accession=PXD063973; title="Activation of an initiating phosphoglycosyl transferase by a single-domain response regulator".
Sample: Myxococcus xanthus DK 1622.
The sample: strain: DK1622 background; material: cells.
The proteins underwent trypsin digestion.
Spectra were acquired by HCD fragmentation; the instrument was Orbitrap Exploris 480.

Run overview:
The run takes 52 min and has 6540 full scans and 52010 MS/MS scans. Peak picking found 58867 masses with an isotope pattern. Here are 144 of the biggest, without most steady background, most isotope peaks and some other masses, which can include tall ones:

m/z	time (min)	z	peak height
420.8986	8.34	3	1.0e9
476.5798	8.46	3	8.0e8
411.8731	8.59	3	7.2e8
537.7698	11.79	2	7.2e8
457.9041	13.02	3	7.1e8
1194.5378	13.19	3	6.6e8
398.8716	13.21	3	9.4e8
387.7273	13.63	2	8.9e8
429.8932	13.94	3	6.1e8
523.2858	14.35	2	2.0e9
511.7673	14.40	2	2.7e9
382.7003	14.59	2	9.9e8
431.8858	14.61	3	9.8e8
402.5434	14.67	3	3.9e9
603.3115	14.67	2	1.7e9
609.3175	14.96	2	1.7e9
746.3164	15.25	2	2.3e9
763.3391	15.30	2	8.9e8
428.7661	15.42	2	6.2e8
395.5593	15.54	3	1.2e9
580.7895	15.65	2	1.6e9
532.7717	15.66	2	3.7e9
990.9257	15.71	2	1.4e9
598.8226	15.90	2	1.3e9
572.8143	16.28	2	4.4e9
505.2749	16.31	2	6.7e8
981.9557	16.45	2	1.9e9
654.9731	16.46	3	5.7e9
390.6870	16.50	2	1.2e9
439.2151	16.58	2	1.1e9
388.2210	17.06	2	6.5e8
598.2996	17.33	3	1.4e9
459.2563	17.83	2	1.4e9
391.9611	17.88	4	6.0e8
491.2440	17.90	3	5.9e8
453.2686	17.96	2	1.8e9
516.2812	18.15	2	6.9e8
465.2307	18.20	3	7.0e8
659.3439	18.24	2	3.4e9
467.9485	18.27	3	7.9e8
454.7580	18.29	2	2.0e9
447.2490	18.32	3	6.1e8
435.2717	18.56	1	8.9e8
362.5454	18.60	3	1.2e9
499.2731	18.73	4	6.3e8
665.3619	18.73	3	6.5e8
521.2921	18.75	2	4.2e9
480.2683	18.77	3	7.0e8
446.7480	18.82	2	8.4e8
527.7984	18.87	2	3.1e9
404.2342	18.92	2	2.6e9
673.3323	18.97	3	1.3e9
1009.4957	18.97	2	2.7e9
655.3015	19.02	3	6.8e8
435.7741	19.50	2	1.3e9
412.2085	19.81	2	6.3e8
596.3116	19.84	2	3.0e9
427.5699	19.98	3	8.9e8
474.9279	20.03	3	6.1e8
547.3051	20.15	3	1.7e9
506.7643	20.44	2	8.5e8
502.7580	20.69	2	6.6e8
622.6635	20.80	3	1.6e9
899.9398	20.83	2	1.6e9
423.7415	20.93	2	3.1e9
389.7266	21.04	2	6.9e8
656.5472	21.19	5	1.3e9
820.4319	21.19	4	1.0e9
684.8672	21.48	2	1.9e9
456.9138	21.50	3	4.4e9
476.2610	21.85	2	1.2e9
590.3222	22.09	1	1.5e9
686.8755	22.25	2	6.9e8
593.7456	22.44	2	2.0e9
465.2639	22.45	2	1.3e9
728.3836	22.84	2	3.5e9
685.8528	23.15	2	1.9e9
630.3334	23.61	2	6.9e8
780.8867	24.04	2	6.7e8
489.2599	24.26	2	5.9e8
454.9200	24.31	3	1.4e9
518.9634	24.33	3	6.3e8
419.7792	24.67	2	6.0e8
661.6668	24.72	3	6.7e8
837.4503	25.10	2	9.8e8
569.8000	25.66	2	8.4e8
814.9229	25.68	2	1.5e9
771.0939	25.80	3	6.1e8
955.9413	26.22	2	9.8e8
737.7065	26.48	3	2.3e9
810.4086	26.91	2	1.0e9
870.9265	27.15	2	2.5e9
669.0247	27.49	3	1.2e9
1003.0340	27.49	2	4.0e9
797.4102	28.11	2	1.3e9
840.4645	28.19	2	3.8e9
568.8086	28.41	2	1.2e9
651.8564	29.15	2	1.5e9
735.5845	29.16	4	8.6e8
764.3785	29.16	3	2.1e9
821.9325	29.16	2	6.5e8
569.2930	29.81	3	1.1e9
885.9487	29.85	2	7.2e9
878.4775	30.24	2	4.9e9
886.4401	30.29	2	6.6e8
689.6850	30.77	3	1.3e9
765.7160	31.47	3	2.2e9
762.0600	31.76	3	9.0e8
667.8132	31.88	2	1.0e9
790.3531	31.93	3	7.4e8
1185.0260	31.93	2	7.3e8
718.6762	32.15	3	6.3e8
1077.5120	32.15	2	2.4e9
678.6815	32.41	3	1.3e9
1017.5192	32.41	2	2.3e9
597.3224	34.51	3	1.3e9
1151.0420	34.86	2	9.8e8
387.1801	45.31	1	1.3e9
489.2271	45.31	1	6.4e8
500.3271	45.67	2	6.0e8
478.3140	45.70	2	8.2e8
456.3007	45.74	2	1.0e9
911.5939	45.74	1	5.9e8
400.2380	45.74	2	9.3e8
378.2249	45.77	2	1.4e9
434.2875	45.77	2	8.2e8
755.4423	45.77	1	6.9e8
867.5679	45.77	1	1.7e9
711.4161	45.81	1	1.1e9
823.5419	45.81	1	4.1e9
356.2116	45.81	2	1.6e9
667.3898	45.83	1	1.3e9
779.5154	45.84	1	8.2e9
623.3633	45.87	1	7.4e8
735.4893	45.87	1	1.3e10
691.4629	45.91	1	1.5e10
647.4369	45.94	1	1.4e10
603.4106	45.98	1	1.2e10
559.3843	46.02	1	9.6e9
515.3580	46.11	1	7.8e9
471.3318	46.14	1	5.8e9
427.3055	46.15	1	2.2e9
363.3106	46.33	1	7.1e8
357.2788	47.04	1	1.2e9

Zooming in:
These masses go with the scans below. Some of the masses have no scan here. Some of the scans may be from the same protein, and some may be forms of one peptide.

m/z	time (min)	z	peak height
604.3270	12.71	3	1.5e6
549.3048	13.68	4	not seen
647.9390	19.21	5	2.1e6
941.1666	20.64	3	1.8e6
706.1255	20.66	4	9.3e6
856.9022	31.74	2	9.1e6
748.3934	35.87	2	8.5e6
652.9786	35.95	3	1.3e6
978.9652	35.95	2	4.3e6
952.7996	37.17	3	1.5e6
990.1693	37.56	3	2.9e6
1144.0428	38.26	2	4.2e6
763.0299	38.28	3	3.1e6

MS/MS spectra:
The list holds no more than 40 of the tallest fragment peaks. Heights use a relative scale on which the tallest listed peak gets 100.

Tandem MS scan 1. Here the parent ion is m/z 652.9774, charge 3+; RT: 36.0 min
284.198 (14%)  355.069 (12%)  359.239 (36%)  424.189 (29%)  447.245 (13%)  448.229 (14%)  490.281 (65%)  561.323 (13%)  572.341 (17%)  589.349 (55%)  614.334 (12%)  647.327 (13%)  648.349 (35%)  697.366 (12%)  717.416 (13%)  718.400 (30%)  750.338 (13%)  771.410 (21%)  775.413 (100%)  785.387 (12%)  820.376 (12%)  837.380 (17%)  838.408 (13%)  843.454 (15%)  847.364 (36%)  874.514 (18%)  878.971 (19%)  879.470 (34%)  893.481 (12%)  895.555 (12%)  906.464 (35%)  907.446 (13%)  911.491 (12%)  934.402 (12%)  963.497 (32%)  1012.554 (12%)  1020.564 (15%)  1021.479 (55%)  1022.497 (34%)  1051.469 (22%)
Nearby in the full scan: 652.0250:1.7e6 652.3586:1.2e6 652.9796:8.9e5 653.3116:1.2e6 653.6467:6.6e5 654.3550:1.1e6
First choice: MLTTFNEVDMGEVMALR (almost certain)
From: Dihydrolipoyllysine-residue succinyltransferase component of 2-oxoglutarate dehydrogenase complex (sucB, Q1CZK2)
Explained peaks: y7 (775.413), y4 (490.281), y5 (589.349), y9 (1021.479), y3 (359.239), y8 (906.464), y6 (718.400), b9 (1051.469), b7 (837.380)

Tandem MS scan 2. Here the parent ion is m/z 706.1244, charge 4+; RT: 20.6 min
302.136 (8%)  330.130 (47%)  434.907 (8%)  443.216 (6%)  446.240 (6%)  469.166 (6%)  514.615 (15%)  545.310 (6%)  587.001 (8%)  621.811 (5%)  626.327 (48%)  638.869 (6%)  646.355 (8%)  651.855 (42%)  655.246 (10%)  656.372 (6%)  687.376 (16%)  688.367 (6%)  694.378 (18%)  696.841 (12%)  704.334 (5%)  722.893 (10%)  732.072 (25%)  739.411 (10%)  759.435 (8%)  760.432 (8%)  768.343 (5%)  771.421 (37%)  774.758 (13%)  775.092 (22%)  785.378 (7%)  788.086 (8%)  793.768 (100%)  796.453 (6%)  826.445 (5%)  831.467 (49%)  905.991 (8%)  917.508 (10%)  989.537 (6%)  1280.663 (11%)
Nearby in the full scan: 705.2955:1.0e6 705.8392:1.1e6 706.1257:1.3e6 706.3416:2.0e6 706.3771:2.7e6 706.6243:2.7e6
First choice: DDVLGQLNRPATPAAPAQPAGPRPNAAR (highly likely)
From: Dihydrolipoyllysine-residue succinyltransferase component of 2-oxoglutarate dehydrogenase complex (sucB, Q1CZK2)
Explained peaks: y24^3 (793.768), y25^3 (831.467), b3 (330.130), y13^2 (651.855), y16^2 (771.421), y22^3 (732.072), y23^3 isotope (775.092), y21^3 (694.378), y14^2 (687.376), y16^3 (514.615), y23^3 (774.758), b12 (1280.663), y15^2 (722.893), y19^2 (905.991), a3 (302.136), y13^3 (434.907), b4 (443.216), y10-NH3 (989.537)

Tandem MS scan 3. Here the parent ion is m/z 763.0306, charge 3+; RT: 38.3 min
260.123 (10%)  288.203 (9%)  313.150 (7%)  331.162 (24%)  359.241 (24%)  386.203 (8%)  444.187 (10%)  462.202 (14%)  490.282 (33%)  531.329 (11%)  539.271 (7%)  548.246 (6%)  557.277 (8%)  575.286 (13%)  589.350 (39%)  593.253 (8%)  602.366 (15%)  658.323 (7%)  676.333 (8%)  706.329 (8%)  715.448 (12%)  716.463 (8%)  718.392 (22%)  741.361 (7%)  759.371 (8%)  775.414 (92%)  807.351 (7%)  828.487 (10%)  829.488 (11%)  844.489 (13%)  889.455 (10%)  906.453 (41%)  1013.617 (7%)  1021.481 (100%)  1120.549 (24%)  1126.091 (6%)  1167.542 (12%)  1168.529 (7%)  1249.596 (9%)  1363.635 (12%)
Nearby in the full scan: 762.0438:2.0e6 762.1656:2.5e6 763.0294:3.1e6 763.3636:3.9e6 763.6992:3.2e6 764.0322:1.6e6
Relative to scan 1, this peptide measures about 330.16 Da heavier. Shared peaks include that scan's y3, y4, y5, y6, y7, y8 and y9. Shifted by that mass: that scan's b7 to 1167.542 (b11 here).
First choice: STAAMLTTFNEVDMGEVMALR (almost certain)
From: Dihydrolipoyllysine-residue succinyltransferase component of 2-oxoglutarate dehydrogenase complex (sucB, Q1CZK2)
Explained peaks: y9 (1021.481), y7 (775.414), y8 (906.453), y5 (589.350), y4 (490.282), b4 (331.162), y10 (1120.549), y3 (359.241), y6 (718.392), b5 (462.202), b6 (575.286), b11 (1167.542), y12 (1363.635), b3 (260.123), y11 (1249.596), y2 (288.203), b7 (676.333), b8-H2O (759.371), b6-H2O (557.277), b7-H2O (658.323), b4-H2O (313.150)

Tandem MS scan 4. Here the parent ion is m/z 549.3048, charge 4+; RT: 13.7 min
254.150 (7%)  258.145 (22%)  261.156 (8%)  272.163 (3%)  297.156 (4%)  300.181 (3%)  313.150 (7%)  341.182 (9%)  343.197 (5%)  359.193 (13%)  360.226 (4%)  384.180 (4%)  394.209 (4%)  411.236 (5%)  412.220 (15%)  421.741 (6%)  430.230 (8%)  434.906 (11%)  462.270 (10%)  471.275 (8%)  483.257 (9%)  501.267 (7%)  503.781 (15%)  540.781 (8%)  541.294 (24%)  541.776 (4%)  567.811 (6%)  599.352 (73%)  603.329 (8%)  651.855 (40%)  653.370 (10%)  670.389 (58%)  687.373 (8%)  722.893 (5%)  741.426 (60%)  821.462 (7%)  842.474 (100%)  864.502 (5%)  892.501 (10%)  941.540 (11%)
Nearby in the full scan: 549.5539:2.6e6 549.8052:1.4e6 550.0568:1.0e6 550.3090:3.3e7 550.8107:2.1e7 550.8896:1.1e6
Compared with scan 2, this peptide measures about 627.28 Da lighter. Recurring here: that scan's y13^2, y13^3, y14^2 and y15^2. Shifted by that mass: scan 2's b12 to 653.370 (b6 here).
First choice: LNRPATPAAPAQPAGPRPNAAR (highly likely)
From: Dihydrolipoyllysine-residue succinyltransferase component of 2-oxoglutarate dehydrogenase complex (sucB, Q1CZK2)
Explained peaks: y13^2 (651.855), y10^2 (503.781), y13^3 (434.906), b6 (653.370), b9 (892.501), internal ATPA (341.182), y12^2 (603.329), y14^2 (687.373), y7^3 (261.156), b8 (821.462), y11^2 (567.811), b8^2 (411.236), y15^2 (722.893), a9 (864.502), internal PAQ (297.156), internal PAQP (394.209)

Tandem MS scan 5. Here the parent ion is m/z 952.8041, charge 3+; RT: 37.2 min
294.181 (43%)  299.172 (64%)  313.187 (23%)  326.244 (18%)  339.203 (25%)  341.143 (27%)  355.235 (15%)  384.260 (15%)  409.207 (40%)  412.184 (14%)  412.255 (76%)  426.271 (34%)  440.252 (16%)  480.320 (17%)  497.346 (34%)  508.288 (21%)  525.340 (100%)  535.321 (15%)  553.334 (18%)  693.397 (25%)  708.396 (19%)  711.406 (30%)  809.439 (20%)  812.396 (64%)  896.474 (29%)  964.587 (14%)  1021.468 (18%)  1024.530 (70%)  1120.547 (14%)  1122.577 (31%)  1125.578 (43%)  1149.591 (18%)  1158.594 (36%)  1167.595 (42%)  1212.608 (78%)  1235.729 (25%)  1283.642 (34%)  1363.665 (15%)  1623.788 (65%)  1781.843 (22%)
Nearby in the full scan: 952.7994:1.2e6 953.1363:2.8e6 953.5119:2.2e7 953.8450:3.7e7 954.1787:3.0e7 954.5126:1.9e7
First choice: LIQAQSTAAM(+15.99)LTTFNEVDMGEVMALR (about even)
From: Dihydrolipoyllysine-residue succinyltransferase component of 2-oxoglutarate dehydrogenase complex (sucB, Q1CZK2), if the peptide is right
Explained peaks: b4 (426.271), y9 (1021.468), b3 (355.235), y25-NH3^2 (1363.665), y10 (1120.547)
Likely also present: VAQLLPLQTLGTPDQASTAGSTSLVDFK (3+, m/z 953.51): y2 (294.181), b3 (299.172), y3 (409.207), b4 (412.255), b5 (525.340), y6 (708.396), y7 (809.439), y8 (896.474), b9 (964.587), y10 (1024.530), y11 (1125.578), y12 (1212.608), b12 (1235.729), y13 (1283.642), y16 (1623.788)

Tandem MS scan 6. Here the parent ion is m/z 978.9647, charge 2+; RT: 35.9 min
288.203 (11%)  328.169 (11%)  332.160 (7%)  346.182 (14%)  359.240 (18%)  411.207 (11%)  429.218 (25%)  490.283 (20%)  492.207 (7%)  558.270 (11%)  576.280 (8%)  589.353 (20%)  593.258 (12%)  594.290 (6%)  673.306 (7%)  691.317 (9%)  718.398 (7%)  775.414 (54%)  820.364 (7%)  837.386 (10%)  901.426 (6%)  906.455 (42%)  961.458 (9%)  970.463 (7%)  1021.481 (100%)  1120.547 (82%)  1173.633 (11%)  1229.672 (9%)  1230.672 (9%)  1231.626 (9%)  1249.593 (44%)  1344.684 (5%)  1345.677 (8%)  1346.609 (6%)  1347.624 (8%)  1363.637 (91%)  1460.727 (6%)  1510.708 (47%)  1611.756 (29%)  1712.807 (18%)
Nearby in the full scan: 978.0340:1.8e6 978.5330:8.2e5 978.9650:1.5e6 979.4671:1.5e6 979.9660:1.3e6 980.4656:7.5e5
Same neutral mass as scan 1, at another charge and at about the same time. The peaks in common include scan 1's b7, y3, y4, y5, y6, y7, y8 and y9.
First choice: MLTTFNEVDMGEVMALR (almost certain)
From: Dihydrolipoyllysine-residue succinyltransferase component of 2-oxoglutarate dehydrogenase complex (sucB, Q1CZK2)
Explained peaks: y9 (1021.481), y12 (1363.637), y10 (1120.547), y7 (775.414), y13 (1510.708), y11 (1249.593), y8 (906.455), y14 (1611.756), b4-H2O (429.218), y5 (589.353), y4 (490.283), y15 (1712.807), y3 (359.240), b3 (346.182), b3-H2O (328.169), y2 (288.203), b7 (837.386), b6-NH3 (691.317), b5-H2O (576.280), y12-NH3 isotope (1347.624), y6 (718.398), p-NH3^2 (970.463), b7-NH3 (820.364), internal TFNE (492.207), b5 (594.290), y12-NH3 (1346.609)

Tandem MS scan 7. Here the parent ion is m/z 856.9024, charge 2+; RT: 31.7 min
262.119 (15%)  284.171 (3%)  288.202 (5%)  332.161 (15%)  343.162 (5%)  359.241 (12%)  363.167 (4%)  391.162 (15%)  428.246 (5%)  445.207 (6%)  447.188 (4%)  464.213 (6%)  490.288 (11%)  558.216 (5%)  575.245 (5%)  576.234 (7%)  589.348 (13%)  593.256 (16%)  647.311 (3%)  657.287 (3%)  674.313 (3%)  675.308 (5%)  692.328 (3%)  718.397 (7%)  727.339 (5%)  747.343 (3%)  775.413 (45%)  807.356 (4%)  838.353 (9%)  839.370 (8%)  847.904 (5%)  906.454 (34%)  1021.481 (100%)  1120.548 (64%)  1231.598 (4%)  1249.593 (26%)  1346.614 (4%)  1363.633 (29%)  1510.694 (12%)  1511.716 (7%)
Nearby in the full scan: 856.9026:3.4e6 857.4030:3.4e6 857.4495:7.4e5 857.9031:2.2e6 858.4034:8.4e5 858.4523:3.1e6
Against scan 1, this peptide measures about 244.12 Da lighter. Shared peaks include that scan's y3, y4, y5, y6, y7, y8 and y9. Moved by the same mass: scan 1's b7 to 593.256 (b5 here), b9 to 807.356 (b7 here).
First choice: TTFNEVDMGEVMALR (almost certain)
From: Dihydrolipoyllysine-residue succinyltransferase component of 2-oxoglutarate dehydrogenase complex (sucB, Q1CZK2)
Explained peaks: y9 (1021.481), y10 (1120.548), y7 (775.413), y8 (906.454), y12 (1363.633), y11 (1249.593), b5 (593.256), internal FN (262.119), internal FNE (391.162), b3-H2O (332.161), y5 (589.348), y13 (1510.694), y3 (359.241), y4 (490.288), b5-NH3 (576.234), y6 (718.397), b4 (464.213), y2 (288.202), b5-H2O (575.245), internal NEV (343.162), p-H2O^2 (847.904), b6-NH3 (675.308), y12-NH3 (1346.614), b4-NH3 (447.188), internal TFN (363.167), b7 (807.356), b6 (692.328), y13-NH3^2 (747.343), b6-H2O (674.313)

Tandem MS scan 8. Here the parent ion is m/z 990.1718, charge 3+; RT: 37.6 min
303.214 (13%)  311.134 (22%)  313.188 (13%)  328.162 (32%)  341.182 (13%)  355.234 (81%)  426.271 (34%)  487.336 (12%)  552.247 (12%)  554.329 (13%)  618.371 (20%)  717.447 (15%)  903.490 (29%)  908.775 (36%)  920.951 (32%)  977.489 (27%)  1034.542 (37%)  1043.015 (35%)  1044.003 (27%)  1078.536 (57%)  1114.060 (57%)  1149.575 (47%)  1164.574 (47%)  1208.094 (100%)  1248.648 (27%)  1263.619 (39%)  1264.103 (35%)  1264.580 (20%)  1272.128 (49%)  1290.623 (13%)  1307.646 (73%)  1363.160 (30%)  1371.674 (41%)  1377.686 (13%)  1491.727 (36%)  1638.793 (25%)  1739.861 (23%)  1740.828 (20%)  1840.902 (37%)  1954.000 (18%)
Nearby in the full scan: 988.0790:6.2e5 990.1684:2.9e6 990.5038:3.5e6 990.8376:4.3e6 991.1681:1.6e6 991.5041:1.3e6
First choice: LIQAQSTAAMLTTFNEVDMGEVMALRK (almost certain)
From: Dihydrolipoyllysine-residue succinyltransferase component of 2-oxoglutarate dehydrogenase complex (sucB, Q1CZK2)
Explained peaks: y22^2 (1208.094), b3 (355.234), y24^2 (1307.646), y19^2 (1078.536), y20^2 (1114.060), y23^2 (1272.128), y10 (1149.575), y21^2 (1164.574), y25^2 (1371.674), y23-NH3^2 (1263.619), y16 (1840.902), y9 (1034.542), y13 (1491.727), y18^2 (1043.015), b4 (426.271), y16^2 (920.951), internal QAQ (328.162), y25-NH3^2 (1363.160), y17^2 (977.489), y11 (1248.648), y14 (1638.793), y15 (1739.861), y5 (618.371), y17 (1954.000), y6 (717.447), internal IQA (313.188), y2 (303.214), y12 (1377.686), b5 (554.329), y4 (487.336)

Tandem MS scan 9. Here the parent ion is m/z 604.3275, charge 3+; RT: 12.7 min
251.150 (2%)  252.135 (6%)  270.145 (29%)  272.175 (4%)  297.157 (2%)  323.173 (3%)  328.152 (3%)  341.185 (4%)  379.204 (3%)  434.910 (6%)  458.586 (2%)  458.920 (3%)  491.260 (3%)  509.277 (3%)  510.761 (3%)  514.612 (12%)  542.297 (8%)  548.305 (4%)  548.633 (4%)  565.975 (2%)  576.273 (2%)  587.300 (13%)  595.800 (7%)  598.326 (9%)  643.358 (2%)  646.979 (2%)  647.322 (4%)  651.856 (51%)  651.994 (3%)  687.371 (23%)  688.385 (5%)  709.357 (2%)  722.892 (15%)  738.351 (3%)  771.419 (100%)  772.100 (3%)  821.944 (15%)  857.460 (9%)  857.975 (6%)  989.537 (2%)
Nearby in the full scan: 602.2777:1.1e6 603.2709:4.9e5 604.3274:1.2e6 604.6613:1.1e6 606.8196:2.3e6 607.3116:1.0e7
Compared with scan 4, this peptide measures about 383.23 Da lighter. Recurring here: that scan's y13^2, y14^2 and y15^2. Moved by the same mass: scan 4's b6 to 270.145 (b3 here), b9 to 509.277 (b6 here).
First choice: PATPAAPAQPAGPRPNAAR (highly likely)
From: Dihydrolipoyllysine-residue succinyltransferase component of 2-oxoglutarate dehydrogenase complex (sucB, Q1CZK2)
Explained peaks: y16^2 (771.419), y13^2 (651.856), b3 (270.145), y14^2 (687.371), y15^2 (722.892), y17^2 (821.944), y16^3 (514.612), p-H2O^3 (598.326), y18^2 (857.460), b3-H2O (252.135), internal ATPA (341.185), b6-H2O (491.260), internal PAGP (323.173), b6 (509.277), y10-NH3 (989.537), internal PAQ (297.157)

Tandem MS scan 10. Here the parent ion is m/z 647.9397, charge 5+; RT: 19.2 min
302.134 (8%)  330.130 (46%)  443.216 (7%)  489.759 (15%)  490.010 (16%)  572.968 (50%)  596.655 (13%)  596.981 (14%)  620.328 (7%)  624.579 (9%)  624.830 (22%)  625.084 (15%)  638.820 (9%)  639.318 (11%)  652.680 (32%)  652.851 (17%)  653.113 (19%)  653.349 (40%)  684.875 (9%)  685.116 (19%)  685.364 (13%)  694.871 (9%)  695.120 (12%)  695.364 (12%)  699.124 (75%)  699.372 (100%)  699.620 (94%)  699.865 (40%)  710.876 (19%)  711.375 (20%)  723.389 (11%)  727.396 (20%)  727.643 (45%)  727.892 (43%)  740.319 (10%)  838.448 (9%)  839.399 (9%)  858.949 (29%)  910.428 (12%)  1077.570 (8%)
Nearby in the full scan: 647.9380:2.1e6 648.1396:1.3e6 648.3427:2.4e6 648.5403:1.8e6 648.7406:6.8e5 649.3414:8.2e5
Against scan 2, the neutral mass is about 414.19 Da heavier. Shared peaks include scan 2's b3 and b4. Shifted by that mass, divided by the ion's charge: scan 2's y13^2 to 858.949 (y16^2 here), y13^3 to 572.968 (y16^3 here), y16^3 to 652.680 (y19^3 here).
First choice: DDVLGQLNRPATPAAPAQPAGPRPNAAREER (about even)
From: Dihydrolipoyllysine-residue succinyltransferase component of 2-oxoglutarate dehydrogenase complex (sucB, Q1CZK2), if the peptide is right
Explained peaks: y16^3 (572.968), b3 (330.130), y12-H2O^2 (653.349), y19^3 (652.680), y16^2 (858.949), y13^2 isotope (711.375), y13^2 (710.876), y17^3 (596.655), a3 (302.134), b4 (443.216), y18^3 (620.328)

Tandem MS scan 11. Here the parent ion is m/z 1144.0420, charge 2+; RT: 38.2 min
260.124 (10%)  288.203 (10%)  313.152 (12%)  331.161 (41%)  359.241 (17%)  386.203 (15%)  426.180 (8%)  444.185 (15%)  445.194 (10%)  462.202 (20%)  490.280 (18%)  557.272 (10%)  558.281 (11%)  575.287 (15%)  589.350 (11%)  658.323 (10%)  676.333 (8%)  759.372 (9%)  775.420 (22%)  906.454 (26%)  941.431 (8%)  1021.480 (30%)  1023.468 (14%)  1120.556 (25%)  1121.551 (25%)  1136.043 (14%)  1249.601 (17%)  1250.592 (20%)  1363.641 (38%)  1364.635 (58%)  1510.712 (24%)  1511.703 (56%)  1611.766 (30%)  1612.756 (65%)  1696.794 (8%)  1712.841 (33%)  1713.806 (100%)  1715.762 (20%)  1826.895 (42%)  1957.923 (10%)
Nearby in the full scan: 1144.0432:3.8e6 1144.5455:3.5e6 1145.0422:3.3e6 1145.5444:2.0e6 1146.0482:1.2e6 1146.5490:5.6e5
Same neutral mass as scan 3, at another charge and at about the same time. Shared peaks include that scan's y4, y5, y7, y8, y9, y10, y11 and y12.
First choice: STAAMLTTFNEVDMGEVMALR (almost certain)
From: Dihydrolipoyllysine-residue succinyltransferase component of 2-oxoglutarate dehydrogenase complex (sucB, Q1CZK2)
Explained peaks: y12 isotope (1364.635), b4 (331.161), y12 (1363.641), y9 (1021.480), y14 (1611.766), y8 (906.454), y10 isotope (1121.551), y10 (1120.556), y13 (1510.712), y7 (775.420), b5 (462.202), y4 (490.280), y3 (359.241), y11 (1249.601), b5-H2O (444.185), b6 (575.287), b4-H2O (313.152), y5 (589.350), b7-H2O (658.323), b3 (260.124), b6-H2O (557.272), y2 (288.203), b8-H2O (759.372), b7 (676.333)

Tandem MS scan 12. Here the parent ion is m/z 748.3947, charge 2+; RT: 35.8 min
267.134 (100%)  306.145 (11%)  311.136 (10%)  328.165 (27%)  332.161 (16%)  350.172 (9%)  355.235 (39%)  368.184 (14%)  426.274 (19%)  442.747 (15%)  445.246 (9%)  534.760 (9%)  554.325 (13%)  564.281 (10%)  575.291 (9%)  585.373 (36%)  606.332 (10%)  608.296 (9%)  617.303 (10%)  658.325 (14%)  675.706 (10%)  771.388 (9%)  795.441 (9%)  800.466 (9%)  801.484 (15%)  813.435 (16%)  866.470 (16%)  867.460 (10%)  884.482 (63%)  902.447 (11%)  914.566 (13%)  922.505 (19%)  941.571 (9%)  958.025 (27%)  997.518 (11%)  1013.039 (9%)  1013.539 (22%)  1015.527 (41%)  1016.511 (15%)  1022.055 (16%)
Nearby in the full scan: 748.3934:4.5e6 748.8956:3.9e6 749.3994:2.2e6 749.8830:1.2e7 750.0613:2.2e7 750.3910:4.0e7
Compared with scan 8, the neutral mass is about 1472.72 Da lighter. The peaks in common include scan 8's b3, b4 and b5. Moved by the same mass: that scan's y15 to 267.134 (y2 here), y16 to 368.184 (y3 here).
First choice: LIQAQSTAAMLTTF (almost certain)
From: Dihydrolipoyllysine-residue succinyltransferase component of 2-oxoglutarate dehydrogenase complex (sucB, Q1CZK2)
Explained peaks: y2 (267.134), b9 (884.482), b10 (1015.527), b3 (355.235), b4 (426.274), b9-H2O (866.470), b8 (813.435), y3 (368.184), b5 (554.325), b10-H2O (997.518), b9-NH3 (867.460), b8-H2O (795.441), y3-H2O (350.172)

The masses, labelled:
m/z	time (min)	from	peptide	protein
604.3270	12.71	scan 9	PATPAAPAQPAGPRPNAAR	sucB
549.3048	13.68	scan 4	LNRPATPAAPAQPAGPRPNAAR	sucB
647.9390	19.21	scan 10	DDVLGQLNRPATPAAPAQPAGPRPNAAREER (uncertain)	sucB, if the peptide is right
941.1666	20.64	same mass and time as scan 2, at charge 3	DDVLGQLNRPATPAAPAQPAGPRPNAAR	sucB
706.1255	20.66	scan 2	DDVLGQLNRPATPAAPAQPAGPRPNAAR	sucB
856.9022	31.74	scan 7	TTFNEVDMGEVMALR	sucB
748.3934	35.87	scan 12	LIQAQSTAAMLTTF	sucB
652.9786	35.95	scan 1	MLTTFNEVDMGEVMALR	sucB
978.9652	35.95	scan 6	MLTTFNEVDMGEVMALR	sucB
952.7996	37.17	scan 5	LIQAQSTAAM(+15.99)LTTFNEVDMGEVMALR (uncertain)	sucB, if the peptide is right
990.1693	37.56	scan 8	LIQAQSTAAMLTTFNEVDMGEVMALRK	sucB
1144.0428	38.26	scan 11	STAAMLTTFNEVDMGEVMALR	sucB
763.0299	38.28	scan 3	STAAMLTTFNEVDMGEVMALR	sucB

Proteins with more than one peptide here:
- Scans 1, 2, 3, 4, 6, 7, 8, 9, 11 and 12: 8 peptides of Dihydrolipoyllysine-residue succinyltransferase component of 2-oxoglutarate dehydrogenase complex (sucB, Q1CZK2). These scans cover residues 141-168 and 185-211 of its 398 residues. Scans 5 and 10 may belong here too.